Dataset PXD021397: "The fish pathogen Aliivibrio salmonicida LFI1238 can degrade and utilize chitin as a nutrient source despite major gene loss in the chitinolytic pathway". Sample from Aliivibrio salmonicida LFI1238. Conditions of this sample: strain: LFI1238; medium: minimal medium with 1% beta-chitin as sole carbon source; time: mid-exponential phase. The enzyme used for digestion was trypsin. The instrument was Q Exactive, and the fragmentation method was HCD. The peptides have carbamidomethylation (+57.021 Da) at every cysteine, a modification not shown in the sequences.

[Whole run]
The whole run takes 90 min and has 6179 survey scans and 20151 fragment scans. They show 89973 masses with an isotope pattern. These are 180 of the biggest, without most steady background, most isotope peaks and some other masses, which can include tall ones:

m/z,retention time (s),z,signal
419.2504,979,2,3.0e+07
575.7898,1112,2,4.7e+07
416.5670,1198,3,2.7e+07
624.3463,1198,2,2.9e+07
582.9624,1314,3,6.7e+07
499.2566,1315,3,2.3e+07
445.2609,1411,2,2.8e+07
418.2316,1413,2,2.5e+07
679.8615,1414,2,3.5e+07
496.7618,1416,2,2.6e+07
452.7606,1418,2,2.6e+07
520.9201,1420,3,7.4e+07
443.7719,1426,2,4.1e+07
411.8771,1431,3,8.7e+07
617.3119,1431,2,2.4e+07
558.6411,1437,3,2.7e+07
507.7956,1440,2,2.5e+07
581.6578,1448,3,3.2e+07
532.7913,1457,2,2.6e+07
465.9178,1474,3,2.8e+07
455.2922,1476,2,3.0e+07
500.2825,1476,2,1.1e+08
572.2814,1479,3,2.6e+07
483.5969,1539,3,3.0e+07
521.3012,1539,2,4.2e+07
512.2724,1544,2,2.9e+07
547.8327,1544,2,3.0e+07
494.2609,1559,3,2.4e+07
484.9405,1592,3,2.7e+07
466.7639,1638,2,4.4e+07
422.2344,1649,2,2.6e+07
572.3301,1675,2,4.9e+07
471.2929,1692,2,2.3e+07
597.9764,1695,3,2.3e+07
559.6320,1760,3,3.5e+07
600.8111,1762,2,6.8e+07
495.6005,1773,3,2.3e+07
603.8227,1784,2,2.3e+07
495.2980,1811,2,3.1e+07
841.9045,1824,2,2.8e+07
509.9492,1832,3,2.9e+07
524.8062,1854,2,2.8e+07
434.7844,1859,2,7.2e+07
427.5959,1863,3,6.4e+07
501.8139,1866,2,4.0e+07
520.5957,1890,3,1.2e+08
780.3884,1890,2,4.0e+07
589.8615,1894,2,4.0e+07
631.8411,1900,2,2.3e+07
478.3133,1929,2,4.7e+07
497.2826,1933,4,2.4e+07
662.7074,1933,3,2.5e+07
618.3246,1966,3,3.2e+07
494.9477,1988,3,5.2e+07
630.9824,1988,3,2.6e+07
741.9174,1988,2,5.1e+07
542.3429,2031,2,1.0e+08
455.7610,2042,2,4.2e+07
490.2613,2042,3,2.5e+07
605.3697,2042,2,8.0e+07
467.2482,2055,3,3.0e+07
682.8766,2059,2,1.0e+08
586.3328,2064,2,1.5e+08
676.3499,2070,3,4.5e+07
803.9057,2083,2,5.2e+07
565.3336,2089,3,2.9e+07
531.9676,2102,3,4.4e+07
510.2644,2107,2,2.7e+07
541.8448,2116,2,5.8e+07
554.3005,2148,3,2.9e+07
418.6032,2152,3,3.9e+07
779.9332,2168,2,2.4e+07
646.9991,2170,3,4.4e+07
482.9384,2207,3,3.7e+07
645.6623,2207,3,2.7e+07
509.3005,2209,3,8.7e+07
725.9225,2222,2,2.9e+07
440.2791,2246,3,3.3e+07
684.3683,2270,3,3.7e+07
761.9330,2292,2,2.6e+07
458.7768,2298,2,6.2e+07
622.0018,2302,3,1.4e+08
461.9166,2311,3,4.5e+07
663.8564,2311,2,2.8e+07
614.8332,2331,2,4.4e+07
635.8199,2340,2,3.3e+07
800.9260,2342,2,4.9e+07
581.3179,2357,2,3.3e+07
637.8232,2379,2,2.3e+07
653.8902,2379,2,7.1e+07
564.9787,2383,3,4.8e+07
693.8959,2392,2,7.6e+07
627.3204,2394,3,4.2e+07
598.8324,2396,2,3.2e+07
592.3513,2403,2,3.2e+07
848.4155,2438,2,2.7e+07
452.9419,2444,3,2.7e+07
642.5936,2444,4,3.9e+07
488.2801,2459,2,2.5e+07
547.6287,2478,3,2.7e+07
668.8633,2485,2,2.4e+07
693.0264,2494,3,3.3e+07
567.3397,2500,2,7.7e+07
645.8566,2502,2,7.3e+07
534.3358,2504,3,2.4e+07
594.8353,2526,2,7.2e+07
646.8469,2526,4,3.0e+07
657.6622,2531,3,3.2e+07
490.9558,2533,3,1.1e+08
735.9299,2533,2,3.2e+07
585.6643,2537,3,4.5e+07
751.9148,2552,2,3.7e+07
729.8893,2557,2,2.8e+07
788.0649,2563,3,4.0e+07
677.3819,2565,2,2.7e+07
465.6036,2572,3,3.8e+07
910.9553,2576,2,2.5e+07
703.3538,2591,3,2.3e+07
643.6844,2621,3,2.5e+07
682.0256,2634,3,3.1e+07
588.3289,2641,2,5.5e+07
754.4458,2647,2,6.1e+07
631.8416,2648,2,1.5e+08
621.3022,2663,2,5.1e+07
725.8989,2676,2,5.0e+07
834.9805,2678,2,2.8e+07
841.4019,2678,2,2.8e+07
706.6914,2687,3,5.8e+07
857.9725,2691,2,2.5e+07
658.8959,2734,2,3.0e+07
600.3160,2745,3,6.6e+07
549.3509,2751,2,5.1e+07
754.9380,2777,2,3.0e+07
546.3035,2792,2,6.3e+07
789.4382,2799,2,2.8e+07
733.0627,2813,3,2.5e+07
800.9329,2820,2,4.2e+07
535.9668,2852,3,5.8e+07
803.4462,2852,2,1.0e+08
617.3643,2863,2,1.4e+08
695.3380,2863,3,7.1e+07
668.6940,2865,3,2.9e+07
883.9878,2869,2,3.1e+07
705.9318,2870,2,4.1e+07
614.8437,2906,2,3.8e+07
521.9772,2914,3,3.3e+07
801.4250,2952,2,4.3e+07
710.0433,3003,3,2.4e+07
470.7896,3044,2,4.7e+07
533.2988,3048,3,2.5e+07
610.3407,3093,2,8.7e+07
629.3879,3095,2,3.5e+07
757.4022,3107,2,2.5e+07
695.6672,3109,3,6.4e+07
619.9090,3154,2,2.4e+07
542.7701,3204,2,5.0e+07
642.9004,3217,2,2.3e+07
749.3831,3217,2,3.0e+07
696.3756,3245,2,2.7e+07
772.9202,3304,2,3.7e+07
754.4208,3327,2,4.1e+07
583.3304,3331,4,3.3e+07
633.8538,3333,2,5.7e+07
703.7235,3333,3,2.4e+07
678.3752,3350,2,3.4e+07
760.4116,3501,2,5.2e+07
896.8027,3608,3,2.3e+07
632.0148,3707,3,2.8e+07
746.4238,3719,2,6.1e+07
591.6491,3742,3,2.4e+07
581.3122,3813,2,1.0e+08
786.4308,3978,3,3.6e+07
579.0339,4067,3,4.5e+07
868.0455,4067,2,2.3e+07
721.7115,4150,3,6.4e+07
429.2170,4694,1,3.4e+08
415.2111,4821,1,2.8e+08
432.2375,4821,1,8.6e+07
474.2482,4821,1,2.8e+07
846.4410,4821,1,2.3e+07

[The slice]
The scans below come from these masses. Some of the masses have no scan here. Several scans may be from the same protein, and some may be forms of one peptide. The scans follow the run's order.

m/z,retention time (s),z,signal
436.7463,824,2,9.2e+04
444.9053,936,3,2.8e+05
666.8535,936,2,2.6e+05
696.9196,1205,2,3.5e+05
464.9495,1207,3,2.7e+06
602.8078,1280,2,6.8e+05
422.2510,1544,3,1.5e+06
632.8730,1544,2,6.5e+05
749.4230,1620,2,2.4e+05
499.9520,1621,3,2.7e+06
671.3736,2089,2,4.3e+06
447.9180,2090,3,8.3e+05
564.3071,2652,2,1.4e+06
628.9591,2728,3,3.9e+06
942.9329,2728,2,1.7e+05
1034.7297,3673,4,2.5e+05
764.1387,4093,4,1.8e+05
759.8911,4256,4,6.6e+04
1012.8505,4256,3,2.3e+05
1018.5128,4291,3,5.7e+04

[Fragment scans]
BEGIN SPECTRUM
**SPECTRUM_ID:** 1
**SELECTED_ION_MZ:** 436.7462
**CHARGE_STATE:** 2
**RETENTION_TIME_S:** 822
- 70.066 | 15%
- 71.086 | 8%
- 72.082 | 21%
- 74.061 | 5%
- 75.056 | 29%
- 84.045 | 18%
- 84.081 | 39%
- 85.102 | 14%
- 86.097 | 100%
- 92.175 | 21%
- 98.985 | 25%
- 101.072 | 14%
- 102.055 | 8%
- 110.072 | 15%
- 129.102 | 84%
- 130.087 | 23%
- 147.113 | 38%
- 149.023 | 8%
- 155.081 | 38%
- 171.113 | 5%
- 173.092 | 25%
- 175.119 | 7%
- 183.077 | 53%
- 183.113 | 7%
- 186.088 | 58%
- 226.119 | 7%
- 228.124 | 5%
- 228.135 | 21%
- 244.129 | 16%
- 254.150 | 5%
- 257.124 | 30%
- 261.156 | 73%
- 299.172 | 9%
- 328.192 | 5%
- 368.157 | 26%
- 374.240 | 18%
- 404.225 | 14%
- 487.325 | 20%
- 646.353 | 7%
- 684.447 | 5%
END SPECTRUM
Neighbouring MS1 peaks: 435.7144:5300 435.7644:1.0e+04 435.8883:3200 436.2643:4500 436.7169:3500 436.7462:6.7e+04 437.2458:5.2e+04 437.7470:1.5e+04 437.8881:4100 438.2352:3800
Peaks accounted for: 84.045 [E-H2O immonium]; 84.081 [K-NH3 immonium]; 86.097 [L/I immonium]; 101.072 [Q immonium]; 102.055 [a_1]; 129.102 [y_1-H2O]; 130.087 [y_1-NH3]; 147.113 [y_1]; 173.092 [a_2]; 183.077 [b_2-H2O]; 186.088 [int. GQ]; 228.135 [int. IN]; 244.129 [y_2-NH3]; 257.124 [int. AGQ]; 261.156 [y_2]; 299.172 [int. GQL]; 328.192 [y_6-NH3 2+]; 368.157 [b_4-H2O]; 374.240 [y_3]; 487.325 [y_4]
Likeliest peptide: EAGQLINK, probability 98%

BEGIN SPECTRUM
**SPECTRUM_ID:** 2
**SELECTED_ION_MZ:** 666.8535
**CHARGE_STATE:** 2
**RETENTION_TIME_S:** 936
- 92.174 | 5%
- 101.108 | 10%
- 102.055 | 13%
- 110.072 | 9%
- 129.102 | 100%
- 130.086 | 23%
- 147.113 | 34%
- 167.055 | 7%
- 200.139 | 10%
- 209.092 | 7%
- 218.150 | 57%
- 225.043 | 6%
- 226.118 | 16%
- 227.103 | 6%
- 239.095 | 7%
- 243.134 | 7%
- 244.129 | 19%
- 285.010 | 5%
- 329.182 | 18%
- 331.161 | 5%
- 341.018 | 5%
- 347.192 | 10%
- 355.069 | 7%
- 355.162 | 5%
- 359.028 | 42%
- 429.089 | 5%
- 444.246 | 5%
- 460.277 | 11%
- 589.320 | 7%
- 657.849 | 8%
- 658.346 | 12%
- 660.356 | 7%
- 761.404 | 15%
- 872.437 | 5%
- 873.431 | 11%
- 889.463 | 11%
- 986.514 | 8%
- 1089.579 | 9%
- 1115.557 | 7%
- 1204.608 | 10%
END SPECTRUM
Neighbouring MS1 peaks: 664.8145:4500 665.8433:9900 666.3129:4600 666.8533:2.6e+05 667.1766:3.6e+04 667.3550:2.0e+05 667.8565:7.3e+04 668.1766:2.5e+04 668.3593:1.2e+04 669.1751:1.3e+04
Peaks accounted for: 101.108 [a_1]; 102.055 [E immonium]; 129.102 [y_1-H2O]; 130.086 [y_1-NH3]; 147.113 [y_1]; 200.139 [y_2-H2O]; 218.150 [y_2]; 226.118 [b_2-H2O]; 227.103 [b_2-NH3]; 243.134 [int. EL]; 244.129 [b_2]; 329.182 [y_3-H2O]; 331.161 [b_3]; 347.192 [y_3]; 444.246 [b_4]; 460.277 [y_4]; 589.320 [y_5]; 657.849 [p-H2O 2+]; 658.346 [p-NH3 2+]; 660.356 [y_6]; 761.404 [y_7]; 872.437 [y_8-NH3]; 873.431 [b_8]; 889.463 [y_8]; 986.514 [b_9]; 1089.579 [y_10]; 1115.557 [b_10]; 1204.608 [y_11]
Likeliest peptide: KDSLQTAELEAK, probability 99%

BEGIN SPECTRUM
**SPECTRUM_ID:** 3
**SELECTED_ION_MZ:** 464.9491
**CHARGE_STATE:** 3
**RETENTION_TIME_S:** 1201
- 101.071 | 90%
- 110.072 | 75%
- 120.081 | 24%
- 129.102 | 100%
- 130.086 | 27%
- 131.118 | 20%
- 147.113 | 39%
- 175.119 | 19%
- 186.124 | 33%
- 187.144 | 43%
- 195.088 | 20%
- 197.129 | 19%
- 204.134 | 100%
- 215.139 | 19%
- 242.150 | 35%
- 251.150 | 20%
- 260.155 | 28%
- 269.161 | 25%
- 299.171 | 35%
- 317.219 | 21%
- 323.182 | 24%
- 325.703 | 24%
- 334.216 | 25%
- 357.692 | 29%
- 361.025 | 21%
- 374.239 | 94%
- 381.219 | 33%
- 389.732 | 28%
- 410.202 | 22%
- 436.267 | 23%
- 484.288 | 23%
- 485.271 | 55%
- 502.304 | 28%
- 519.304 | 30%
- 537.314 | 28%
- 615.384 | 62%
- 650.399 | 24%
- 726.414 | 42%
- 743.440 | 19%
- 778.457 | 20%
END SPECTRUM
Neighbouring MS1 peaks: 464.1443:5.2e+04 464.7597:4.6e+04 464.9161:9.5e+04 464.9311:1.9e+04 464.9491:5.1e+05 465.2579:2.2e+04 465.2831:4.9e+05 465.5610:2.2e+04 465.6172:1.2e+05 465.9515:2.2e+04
Peaks accounted for: 101.071 [Q immonium]; 110.072 [H immonium]; 129.102 [y_1-H2O]; 130.086 [y_1-NH3]; 147.113 [y_1]; 186.124 [b_2]; 187.144 [int. LT-CO]; 195.088 [int. GH]; 197.129 [int. LT-H2O]; 204.134 [y_2]; 215.139 [int. LT]; 242.150 [int. LQ]; 251.150 [int. HL]; 260.155 [b_5-H2O 2+]; 269.161 [b_5 2+]; 299.171 [int. LQG]; 317.219 [y_3]; 323.182 [b_3]; 325.703 [b_6 2+]; 374.239 [y_4]; 381.219 [b_7-NH3 2+]; 389.732 [b_7 2+]; 436.267 [b_4]; 485.271 [y_5-NH3]; 519.304 [b_5-H2O]; 537.314 [b_5]; 615.384 [y_6]; 650.399 [b_6]; 726.414 [y_7-NH3]; 743.440 [y_7]; 778.457 [b_7]
Likeliest peptide: KGHLTLQLQGLGK, probability 99%

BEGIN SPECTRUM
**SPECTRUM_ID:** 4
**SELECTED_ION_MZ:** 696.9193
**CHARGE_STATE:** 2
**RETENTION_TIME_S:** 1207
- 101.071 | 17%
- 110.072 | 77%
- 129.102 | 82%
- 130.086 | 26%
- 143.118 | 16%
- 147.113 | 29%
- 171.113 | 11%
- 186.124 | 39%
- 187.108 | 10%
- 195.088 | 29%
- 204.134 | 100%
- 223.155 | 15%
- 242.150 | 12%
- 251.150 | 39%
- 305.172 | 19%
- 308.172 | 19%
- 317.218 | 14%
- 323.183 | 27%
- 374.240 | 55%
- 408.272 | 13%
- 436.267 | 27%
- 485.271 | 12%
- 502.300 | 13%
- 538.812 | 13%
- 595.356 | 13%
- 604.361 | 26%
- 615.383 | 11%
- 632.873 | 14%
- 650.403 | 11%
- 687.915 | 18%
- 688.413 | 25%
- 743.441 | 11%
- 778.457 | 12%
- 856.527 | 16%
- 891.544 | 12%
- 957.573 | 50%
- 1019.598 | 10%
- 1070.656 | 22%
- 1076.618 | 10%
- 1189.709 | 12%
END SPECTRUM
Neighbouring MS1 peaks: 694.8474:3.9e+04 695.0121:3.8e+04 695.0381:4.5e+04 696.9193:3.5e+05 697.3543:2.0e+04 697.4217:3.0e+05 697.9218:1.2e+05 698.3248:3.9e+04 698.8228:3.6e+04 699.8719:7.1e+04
Same neutral mass as scan 3, in a different charge state and at about the same time. Recurring here: scan 3's b_6, b_7, y_1, y_2, y_3, y_4, y_6 and y_7.
Peaks accounted for: 101.071 [Q immonium]; 110.072 [H immonium]; 129.102 [y_1-H2O]; 130.086 [y_1-NH3]; 143.118 [int. GL-CO]; 147.113 [y_1]; 171.113 [int. GL]; 186.124 [b_2]; 187.108 [y_2-NH3]; 195.088 [int. GH]; 204.134 [y_2]; 223.155 [int. HL-CO]; 242.150 [int. LQ]; 251.150 [int. HL]; 305.172 [b_3-H2O]; 308.172 [int. GHL]; 317.218 [y_3]; 323.183 [b_3]; 374.240 [y_4]; 408.272 [a_4]; 436.267 [b_4]; 485.271 [y_5-NH3]; 502.300 [y_5]; 538.812 [b_10 2+]; 595.356 [b_11 2+]; 604.361 [y_11 2+]; 615.383 [y_6]; 632.873 [y_12 2+]; 650.403 [b_6]; 687.915 [p-H2O 2+]; 688.413 [p-NH3 2+]; 743.441 [y_7]; 778.457 [b_7]; 856.527 [y_8]; 891.544 [b_8]; 957.573 [y_9]; 1019.598 [b_9]; 1070.656 [y_10]; 1076.618 [b_10]; 1189.709 [b_11]
Likeliest peptide: KGHLTLQLQGLGK, probability 99%

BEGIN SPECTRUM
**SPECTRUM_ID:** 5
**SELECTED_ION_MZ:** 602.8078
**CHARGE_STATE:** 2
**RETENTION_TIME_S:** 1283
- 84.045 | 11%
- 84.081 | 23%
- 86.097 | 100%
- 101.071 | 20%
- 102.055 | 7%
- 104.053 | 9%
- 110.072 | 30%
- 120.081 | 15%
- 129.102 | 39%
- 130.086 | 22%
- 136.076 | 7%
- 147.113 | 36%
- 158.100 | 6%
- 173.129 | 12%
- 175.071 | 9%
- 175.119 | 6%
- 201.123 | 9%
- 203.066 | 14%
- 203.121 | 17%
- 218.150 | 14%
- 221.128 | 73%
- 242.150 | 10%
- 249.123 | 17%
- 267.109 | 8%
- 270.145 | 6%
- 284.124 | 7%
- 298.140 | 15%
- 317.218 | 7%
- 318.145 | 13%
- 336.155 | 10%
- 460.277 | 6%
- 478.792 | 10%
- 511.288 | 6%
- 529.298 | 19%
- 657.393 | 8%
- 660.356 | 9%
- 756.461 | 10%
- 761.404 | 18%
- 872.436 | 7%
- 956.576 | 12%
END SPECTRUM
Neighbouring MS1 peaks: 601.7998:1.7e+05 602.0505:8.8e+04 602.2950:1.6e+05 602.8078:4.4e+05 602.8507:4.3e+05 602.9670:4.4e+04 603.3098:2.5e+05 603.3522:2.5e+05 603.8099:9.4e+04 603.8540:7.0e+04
Against scan 2, this peptide measures about 128.09 Da lighter. Shared peaks include that scan's y_1, y_2, y_4, y_6 and y_7. Shifted by that mass: scan 2's b_3 to 203.066 (b_2 here).
Peaks accounted for: 84.045 [E-H2O immonium]; 84.081 [K-NH3 immonium]; 86.097 [L/I immonium]; 101.071 [Q immonium]; 102.055 [E immonium]; 129.102 [y_1-H2O]; 130.086 [y_1-NH3]; 147.113 [y_1]; 175.071 [a_2]; 201.123 [y_2-NH3]; 203.066 [b_2]; 218.150 [y_2]; 298.140 [b_3-H2O]; 460.277 [y_4]; 660.356 [y_6]; 761.404 [y_7]; 872.436 [y_8-NH3]
Likeliest peptide: DSLQTAELEAK, probability 99%
Likely co-fragmented peptide: TFSIVKPDAVK (2+, m/z 602.85): 249.123 [b_2]; 317.218 [y_3]; 336.155 [b_3]; 529.298 [y_5]; 657.393 [y_6]; 756.461 [y_7]; 956.576 [y_9]

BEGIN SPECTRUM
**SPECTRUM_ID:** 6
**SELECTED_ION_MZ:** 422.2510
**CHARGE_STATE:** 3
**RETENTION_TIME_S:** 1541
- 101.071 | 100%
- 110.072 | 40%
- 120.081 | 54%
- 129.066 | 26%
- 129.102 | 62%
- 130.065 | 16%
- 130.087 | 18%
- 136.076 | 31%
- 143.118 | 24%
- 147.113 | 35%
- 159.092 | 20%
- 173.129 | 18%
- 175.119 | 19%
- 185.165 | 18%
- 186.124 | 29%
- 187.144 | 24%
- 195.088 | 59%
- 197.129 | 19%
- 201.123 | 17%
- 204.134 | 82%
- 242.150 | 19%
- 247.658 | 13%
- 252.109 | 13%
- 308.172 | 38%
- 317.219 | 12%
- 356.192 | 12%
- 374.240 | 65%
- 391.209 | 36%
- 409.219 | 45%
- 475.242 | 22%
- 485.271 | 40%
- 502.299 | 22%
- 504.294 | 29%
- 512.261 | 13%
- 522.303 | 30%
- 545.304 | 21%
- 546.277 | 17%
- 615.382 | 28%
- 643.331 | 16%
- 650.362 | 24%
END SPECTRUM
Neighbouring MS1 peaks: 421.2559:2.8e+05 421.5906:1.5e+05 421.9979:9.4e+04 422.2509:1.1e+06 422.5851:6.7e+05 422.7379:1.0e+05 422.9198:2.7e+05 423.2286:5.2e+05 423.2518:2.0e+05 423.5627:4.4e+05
Relative to scan 4, this peptide measures about 128.09 Da lighter. Shared peaks include scan 4's y_1, y_2, y_3, y_4, y_5 and y_6. Moved by the same mass: scan 4's b_3 to 195.088 (b_2 here), b_4 to 308.172 (b_3 here), b_6 to 522.303 (b_5 here), b_7 to 650.362 (b_6 here).
Peaks accounted for: 101.071 [Q immonium]; 110.072 [H immonium]; 129.102 [y_1-H2O]; 130.087 [y_1-NH3]; 147.113 [y_1]; 186.124 [y_2-H2O]; 195.088 [b_2]; 204.134 [y_2]; 242.150 [int. LQ]; 308.172 [b_3]; 317.219 [y_3]; 356.192 [int. QGLG]; 374.240 [y_4]; 391.209 [b_4-H2O]; 409.219 [b_4]; 485.271 [y_5-NH3]; 502.299 [y_5]; 504.294 [b_5-H2O]; 522.303 [b_5]; 615.382 [y_6]; 650.362 [b_6]
Likeliest peptide: GHLTLQLQGLGK, probability 99%

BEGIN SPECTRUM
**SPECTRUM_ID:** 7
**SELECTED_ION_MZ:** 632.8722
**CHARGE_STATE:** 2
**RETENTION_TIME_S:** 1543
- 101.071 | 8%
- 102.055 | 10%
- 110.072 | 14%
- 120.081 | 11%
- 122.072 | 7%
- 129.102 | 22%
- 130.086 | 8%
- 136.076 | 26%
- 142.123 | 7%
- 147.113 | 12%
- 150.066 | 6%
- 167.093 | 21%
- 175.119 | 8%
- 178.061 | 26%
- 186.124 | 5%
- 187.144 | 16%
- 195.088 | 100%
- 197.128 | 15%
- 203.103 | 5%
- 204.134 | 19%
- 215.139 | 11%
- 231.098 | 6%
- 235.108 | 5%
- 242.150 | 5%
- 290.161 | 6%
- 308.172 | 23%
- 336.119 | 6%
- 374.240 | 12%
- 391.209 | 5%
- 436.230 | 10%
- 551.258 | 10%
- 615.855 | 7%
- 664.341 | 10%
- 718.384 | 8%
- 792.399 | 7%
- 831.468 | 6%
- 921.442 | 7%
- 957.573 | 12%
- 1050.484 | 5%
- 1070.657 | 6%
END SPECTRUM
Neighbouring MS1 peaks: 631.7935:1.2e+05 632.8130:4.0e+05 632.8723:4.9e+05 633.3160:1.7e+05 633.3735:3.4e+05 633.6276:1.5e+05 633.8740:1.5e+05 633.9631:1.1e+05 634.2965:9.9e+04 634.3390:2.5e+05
The same neutral mass as scan 6, in a different charge state and at about the same time. Recurring here: that scan's b_2, b_3, y_1, y_2 and y_4.
Peaks accounted for: 101.071 [Q immonium]; 110.072 [H immonium]; 129.102 [y_1-H2O]; 130.086 [y_1-NH3]; 147.113 [y_1]; 167.093 [a_2]; 186.124 [y_2-H2O]; 187.144 [int. LT-CO]; 195.088 [b_2]; 197.128 [int. LT-H2O]; 204.134 [y_2]; 215.139 [int. LT]; 242.150 [int. LQ]; 290.161 [b_3-H2O]; 308.172 [b_3]; 374.240 [y_4]; 391.209 [b_4-H2O]; 957.573 [y_9]; 1070.657 [y_10]
Likeliest peptide: GHLTLQLQGLGK, probability 90%

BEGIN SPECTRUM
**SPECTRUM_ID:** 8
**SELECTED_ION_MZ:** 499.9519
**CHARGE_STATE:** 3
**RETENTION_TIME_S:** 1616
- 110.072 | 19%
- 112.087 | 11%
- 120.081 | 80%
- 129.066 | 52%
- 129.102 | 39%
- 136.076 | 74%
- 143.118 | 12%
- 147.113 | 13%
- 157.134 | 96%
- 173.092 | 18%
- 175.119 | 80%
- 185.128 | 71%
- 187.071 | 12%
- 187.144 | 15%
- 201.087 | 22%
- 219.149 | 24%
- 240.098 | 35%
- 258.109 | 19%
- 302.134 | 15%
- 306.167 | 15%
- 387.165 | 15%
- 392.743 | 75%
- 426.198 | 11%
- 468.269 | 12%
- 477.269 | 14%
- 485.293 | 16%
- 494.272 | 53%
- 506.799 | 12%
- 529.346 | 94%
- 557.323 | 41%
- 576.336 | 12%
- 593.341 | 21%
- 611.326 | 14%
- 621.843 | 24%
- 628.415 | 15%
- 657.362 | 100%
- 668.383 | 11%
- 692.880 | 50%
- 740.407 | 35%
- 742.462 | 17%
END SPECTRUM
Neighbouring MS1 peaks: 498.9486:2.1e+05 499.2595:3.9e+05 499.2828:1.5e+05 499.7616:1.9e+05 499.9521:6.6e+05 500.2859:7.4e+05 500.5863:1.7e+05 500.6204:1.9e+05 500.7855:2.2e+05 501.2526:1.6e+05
Peaks accounted for: 112.087 [R-NH3 immonium]; 157.134 [a_2]; 173.092 [int. AE-CO]; 175.119 [y_1]; 185.128 [b_2]; 201.087 [int. AE]; 302.134 [int. AET]; 392.743 [y_7 2+]; 468.269 [y_4-NH3]; 485.293 [y_4]; 494.272 [p-NH3 3+]; 506.799 [y_9 2+]; 557.323 [y_10 2+]; 621.843 [y_11 2+]; 657.362 [y_12 2+]; 668.383 [y_6-NH3]; 692.880 [y_13 2+]
Likeliest peptide: LAAETIDVSLPGRR, probability 99%

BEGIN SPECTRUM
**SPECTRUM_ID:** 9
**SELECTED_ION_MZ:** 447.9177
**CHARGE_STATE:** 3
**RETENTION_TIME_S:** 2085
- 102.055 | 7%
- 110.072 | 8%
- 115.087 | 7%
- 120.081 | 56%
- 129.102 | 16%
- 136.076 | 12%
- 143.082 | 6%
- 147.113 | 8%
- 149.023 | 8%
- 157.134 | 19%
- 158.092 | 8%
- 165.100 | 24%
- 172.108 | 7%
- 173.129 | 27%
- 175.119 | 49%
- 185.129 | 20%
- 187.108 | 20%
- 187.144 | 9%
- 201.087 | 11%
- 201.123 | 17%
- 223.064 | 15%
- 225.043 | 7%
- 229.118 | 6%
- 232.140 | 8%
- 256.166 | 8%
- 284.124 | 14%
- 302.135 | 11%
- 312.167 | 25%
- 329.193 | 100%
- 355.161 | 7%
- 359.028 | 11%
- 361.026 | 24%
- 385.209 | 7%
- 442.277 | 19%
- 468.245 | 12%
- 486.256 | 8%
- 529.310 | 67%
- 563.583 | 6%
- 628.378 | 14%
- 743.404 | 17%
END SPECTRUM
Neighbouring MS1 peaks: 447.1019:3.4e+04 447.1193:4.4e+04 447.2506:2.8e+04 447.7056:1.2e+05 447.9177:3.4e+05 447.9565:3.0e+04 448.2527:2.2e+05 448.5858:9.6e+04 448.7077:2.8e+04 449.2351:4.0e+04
Relative to scan 8, this peptide measures about 156.10 Da lighter. Shared peaks include that scan's b_2 and y_1. Shifted by that mass: scan 8's y_4 to 329.193 (y_3 here).
Peaks accounted for: 102.055 [E immonium]; 115.087 [int. AA-CO]; 143.082 [int. AA]; 157.134 [a_2]; 158.092 [y_1-NH3]; 165.100 [y_3 2+]; 173.129 [int. SL-CO]; 175.119 [y_1]; 185.129 [b_2]; 187.108 [int. VS]; 201.087 [int. AE]; 201.123 [int. SL]; 229.118 [int. ID]; 232.140 [y_2]; 256.166 [b_3]; 284.124 [int. AET-H2O]; 302.135 [int. AET]; 312.167 [y_3-NH3]; 329.193 [y_3]; 385.209 [b_4]; 442.277 [y_4]; 468.245 [b_5-H2O]; 486.256 [b_5]; 529.310 [y_5]; 628.378 [y_6]; 743.404 [y_7]
Likeliest peptide: LAAETIDVSLPGR, probability 99%

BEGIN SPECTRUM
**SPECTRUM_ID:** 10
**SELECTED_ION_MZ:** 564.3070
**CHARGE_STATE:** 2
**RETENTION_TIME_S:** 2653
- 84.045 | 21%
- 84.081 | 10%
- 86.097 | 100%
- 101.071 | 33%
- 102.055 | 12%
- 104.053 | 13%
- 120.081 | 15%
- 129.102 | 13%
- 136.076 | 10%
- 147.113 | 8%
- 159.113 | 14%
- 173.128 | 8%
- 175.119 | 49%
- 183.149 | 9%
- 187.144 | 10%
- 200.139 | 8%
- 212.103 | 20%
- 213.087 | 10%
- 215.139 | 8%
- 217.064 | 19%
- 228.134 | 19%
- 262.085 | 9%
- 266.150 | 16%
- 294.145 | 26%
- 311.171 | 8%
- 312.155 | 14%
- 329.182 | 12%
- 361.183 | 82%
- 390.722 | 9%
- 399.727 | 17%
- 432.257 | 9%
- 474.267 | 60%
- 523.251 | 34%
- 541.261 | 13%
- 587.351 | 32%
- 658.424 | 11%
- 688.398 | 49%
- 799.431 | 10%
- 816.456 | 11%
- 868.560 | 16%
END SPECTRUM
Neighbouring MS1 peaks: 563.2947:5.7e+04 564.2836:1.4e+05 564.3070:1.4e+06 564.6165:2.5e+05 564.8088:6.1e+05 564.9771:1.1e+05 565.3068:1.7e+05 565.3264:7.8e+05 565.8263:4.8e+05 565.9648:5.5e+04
Peaks accounted for: 84.045 [a_1]; 86.097 [L/I immonium]; 101.071 [Q immonium]; 102.055 [E immonium]; 175.119 [y_1]; 187.144 [int. TL-CO]; 200.139 [int. VQ-CO]; 213.087 [b_2]; 215.139 [int. TL]; 228.134 [int. VQ]; 294.145 [b_3-H2O]; 311.171 [int. TVQ-H2O]; 312.155 [b_3]; 329.182 [int. TVQ]; 361.183 [y_3]; 399.727 [y_7-H2O 2+]; 474.267 [y_4]; 523.251 [b_5-H2O]; 541.261 [b_5]; 587.351 [y_5]; 688.398 [y_6]; 799.431 [y_7-NH3]; 816.456 [y_7]
Likeliest peptide: (pyro)-QTVQTLLGER, probability 99%

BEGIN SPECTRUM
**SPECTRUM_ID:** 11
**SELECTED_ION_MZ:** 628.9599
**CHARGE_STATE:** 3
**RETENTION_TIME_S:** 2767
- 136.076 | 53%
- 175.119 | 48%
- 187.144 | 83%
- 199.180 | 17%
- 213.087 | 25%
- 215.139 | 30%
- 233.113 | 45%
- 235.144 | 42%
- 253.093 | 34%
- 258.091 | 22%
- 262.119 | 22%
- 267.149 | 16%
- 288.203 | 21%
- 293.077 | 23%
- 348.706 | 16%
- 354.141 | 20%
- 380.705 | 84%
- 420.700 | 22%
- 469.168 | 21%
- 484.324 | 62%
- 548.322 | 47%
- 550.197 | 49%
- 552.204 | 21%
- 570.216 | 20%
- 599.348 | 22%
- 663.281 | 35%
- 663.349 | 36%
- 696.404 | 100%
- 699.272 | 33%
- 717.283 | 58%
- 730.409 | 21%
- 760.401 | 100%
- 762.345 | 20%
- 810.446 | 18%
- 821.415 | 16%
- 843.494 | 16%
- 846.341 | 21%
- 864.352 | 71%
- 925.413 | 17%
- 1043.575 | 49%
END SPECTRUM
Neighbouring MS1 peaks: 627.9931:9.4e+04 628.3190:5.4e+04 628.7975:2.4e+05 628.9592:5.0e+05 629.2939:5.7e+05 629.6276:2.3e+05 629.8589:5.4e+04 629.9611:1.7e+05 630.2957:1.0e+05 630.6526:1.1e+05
Peaks accounted for: 175.119 [y_1]; 213.087 [int. PD]; 253.093 [int. DH]; 262.119 [int. FN]; 288.203 [y_2]; 348.706 [y_6-CH4SO 2+]; 354.141 [b_3]; 380.705 [y_6 2+]; 469.168 [b_4]; 484.324 [y_4-CH4SO]; 548.322 [y_4]; 552.204 [b_5-H2O]; 570.216 [b_5]; 599.348 [y_5-CH4SO]; 663.349 [y_5]; 696.404 [y_6-CH4SO]; 699.272 [b_6-H2O]; 717.283 [b_6]; 760.401 [y_6]; 810.446 [y_7-CH4SO]; 846.341 [b_7-H2O]; 864.352 [b_7]
Likeliest peptide: TDHDTFFFNPDLM(ox)LR, probability 99%

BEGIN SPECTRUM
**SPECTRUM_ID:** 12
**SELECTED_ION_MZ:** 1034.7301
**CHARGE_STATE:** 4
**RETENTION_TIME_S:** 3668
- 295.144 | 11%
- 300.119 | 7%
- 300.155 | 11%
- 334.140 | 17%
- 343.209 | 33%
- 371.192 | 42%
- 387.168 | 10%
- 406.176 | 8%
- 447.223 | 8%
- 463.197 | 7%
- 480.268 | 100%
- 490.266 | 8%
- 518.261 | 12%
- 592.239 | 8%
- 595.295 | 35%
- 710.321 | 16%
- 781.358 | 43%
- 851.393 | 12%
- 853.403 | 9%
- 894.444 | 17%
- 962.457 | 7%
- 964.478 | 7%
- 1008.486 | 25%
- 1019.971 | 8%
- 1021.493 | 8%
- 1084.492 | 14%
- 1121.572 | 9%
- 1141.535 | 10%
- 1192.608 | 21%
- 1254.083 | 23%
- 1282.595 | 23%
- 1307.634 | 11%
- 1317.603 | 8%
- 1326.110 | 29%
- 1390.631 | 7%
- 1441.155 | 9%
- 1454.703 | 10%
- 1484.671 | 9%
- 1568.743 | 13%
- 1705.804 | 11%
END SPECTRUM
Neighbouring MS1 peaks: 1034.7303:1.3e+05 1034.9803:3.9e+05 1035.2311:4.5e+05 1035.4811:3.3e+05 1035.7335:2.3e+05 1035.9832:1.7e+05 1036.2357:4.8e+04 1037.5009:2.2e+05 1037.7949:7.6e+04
Peaks accounted for: 295.144 [int. FF]; 300.155 [int. GEL]; 334.140 [int. FGE]; 343.209 [y_3]; 371.192 [b_3]; 447.223 [int. FGEL]; 480.268 [y_4]; 490.266 [a_4]; 518.261 [b_4]; 595.295 [y_5]; 710.321 [y_6]; 781.358 [y_7]; 851.393 [b_7]; 853.403 [y_15 2+]; 894.444 [y_8]; 962.457 [y_17 2+]; 964.478 [b_8]; 1008.486 [y_9]; 1019.971 [y_18 2+]; 1021.493 [b_9]; 1084.492 [y_19 2+]; 1121.572 [y_10]; 1192.608 [y_11]; 1254.083 [y_22 2+]; 1282.595 [y_23 2+]; 1307.634 [y_12]; 1317.603 [y_24-NH3 2+]; 1326.110 [y_24 2+]; 1390.631 [y_25 2+]; 1441.155 [y_26 2+]; 1454.703 [y_13]; 1484.671 [y_27 2+]; 1568.743 [y_14]; 1705.804 [y_15]
Likeliest peptide: IEQFFGELGFSTESGPEIEDAFHNFDALNIADDHPAR, probability 99%

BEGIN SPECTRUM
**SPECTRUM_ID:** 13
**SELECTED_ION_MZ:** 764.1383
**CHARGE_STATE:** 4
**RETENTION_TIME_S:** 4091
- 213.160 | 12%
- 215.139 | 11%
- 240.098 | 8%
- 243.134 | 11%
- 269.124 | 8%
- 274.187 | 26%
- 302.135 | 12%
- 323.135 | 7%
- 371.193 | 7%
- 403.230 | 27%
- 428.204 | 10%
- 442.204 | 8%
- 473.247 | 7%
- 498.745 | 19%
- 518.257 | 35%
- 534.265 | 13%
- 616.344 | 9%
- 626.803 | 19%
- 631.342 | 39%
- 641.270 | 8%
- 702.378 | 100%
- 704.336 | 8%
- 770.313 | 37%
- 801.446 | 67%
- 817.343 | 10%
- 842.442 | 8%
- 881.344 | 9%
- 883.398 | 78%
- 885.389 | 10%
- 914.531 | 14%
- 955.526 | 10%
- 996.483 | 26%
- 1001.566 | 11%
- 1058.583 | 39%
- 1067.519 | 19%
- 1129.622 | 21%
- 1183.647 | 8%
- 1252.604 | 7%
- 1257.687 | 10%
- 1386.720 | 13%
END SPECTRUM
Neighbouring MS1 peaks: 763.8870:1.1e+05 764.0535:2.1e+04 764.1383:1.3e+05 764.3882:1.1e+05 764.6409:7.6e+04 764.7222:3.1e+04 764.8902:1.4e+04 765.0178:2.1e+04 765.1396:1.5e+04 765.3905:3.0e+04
Peaks accounted for: 213.160 [int. LV]; 215.139 [int. EI-CO]; 243.134 [int. EI]; 274.187 [y_2]; 302.135 [int. TAE]; 371.193 [int. IEQ]; 403.230 [y_3]; 442.204 [b_7 2+]; 498.745 [b_8 2+]; 518.257 [y_4]; 534.265 [b_9 2+]; 626.803 [b_11 2+]; 631.342 [y_5]; 641.270 [b_5]; 702.378 [y_6]; 704.336 [b_13-NH3 2+]; 770.313 [b_6]; 801.446 [y_7]; 883.398 [b_7]; 914.531 [y_8]; 996.483 [b_8]; 1001.566 [y_9]; 1058.583 [y_10]; 1067.519 [b_9]; 1129.622 [y_11]; 1252.604 [b_11]; 1257.687 [y_12]; 1386.720 [y_13]
Likeliest peptide: M(ox)QHLDEIIANATAEIEQAGSLVALDEVR via the M+1 peak, probability 98%

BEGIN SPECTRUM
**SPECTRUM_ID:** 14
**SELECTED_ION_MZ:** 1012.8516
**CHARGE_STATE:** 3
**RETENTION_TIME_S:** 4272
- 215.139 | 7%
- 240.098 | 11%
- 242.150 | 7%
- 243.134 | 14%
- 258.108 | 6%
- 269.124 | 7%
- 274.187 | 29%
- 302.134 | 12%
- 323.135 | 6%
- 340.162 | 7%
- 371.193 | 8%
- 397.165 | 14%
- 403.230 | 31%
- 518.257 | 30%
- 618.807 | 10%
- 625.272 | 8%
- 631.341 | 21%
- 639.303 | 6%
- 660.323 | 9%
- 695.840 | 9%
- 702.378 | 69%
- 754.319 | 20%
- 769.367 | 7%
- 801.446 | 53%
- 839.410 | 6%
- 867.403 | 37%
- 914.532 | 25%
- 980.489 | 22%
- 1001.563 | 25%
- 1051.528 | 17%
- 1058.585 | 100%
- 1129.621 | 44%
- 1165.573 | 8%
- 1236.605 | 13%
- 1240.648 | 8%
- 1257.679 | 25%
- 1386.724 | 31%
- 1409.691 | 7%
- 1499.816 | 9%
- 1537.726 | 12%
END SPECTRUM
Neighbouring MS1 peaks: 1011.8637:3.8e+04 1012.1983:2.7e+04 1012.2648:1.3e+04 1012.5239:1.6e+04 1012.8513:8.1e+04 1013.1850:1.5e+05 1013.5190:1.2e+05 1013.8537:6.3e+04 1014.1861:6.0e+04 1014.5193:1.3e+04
Peaks accounted for: 215.139 [int. EI-CO]; 240.098 [int. EQ-H2O]; 243.134 [int. EI]; 258.108 [int. EQ]; 274.187 [y_2]; 302.134 [int. TAE]; 371.193 [int. IEQ]; 397.165 [b_3]; 403.230 [y_3]; 518.257 [y_4]; 618.807 [b_11 2+]; 625.272 [b_5]; 631.341 [y_5]; 660.323 [b_12-H2O 2+]; 695.840 [b_13-H2O 2+]; 702.378 [y_6]; 754.319 [b_6]; 769.367 [b_14 2+]; 801.446 [y_7]; 839.410 [a_7]; 867.403 [b_7]; 914.532 [y_8]; 980.489 [b_8]; 1001.563 [y_9]; 1051.528 [b_9]; 1058.585 [y_10]; 1129.621 [y_11]; 1165.573 [b_10]; 1236.605 [b_11]; 1240.648 [y_12-NH3]; 1257.679 [y_12]; 1386.724 [y_13]; 1499.816 [y_14]; 1537.726 [b_14]
Likeliest peptide: MQHLDEIIANATAEIEQAGSLVALDEVR, probability 99%

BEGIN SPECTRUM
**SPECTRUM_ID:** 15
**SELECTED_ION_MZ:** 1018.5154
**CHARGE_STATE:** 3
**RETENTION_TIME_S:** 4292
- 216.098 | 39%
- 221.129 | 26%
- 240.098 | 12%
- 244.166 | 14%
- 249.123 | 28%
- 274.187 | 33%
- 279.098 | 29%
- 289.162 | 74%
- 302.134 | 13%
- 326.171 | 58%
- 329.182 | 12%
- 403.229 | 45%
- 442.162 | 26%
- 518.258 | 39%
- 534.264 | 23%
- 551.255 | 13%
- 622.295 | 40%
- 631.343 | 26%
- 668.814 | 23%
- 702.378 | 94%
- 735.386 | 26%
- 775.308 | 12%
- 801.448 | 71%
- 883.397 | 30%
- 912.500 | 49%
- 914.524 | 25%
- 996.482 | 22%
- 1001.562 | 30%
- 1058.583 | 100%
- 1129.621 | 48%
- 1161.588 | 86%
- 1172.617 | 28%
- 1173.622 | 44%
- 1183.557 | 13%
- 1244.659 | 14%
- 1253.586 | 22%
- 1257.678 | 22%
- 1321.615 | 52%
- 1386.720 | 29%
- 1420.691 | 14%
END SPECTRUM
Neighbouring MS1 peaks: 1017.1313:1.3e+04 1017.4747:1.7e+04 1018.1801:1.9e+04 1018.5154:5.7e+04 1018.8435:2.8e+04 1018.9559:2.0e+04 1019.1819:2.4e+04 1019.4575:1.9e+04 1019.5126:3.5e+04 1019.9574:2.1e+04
Peaks accounted for: 216.098 [int. AGS]; 274.187 [y_2]; 302.134 [int. TAE]; 329.182 [int. AGSL]; 403.229 [y_3]; 518.258 [y_4]; 534.264 [b_9 2+]; 631.343 [y_5]; 668.814 [b_12-NH3 2+]; 702.378 [y_6]; 801.448 [y_7]; 883.397 [b_7]; 914.524 [y_8]; 996.482 [b_8]; 1001.562 [y_9]; 1058.583 [y_10]; 1129.621 [y_11]; 1257.678 [y_12]; 1386.720 [y_13]
Likeliest peptide: M(ox)QHLDEIIANATAEIEQAGSLVALDEVR via the M+1 peak, probability 65%; else M(ox)QHLDEIIAN(deam)ATAEIEQAGSLVALDEVR, probability 20%

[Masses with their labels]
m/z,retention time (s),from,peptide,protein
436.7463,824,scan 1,EAGQLINK,pheS
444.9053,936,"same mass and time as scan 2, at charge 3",KDSLQTAELEAK,pheS
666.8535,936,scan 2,KDSLQTAELEAK,pheS
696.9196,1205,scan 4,KGHLTLQLQGLGK,pheS
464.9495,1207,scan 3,KGHLTLQLQGLGK,pheS
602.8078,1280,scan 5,DSLQTAELEAK,pheS
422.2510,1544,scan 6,GHLTLQLQGLGK,pheS
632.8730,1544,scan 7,GHLTLQLQGLGK,pheS
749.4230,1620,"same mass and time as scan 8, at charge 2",LAAETIDVSLPGRR,pheS
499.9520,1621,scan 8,LAAETIDVSLPGRR,pheS
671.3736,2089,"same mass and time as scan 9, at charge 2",LAAETIDVSLPGR,pheS
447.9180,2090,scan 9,LAAETIDVSLPGR,pheS
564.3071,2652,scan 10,(pyro)-QTVQTLLGER,pheS
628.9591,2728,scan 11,TDHDTFFFNPDLM(ox)LR,pheS
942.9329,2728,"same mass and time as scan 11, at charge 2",TDHDTFFFNPDLM(ox)LR,pheS
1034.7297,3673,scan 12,IEQFFGELGFSTESGPEIEDAFHNFDALNIADDHPAR,pheS
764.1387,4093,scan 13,M(ox)QHLDEIIANATAEIEQAGSLVALDEVR via the M+1 peak,pheS
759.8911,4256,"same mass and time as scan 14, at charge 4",MQHLDEIIANATAEIEQAGSLVALDEVR,pheS
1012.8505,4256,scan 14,MQHLDEIIANATAEIEQAGSLVALDEVR,pheS
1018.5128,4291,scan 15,M(ox)QHLDEIIANATAEIEQAGSLVALDEVR via the M+1 peak (uncertain),pheS

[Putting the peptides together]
- Scans 1, 2, 3, 4, 5, 6, 7, 8, 9, 10, 11, 12, 13, 14 and 15: 11 peptides of Phenylalanine--tRNA ligase alpha subunit (pheS, B6EN08). These scans cover residues 1-28, 35-47, 55-62, 65-100 and 116-167 of its 327 residues.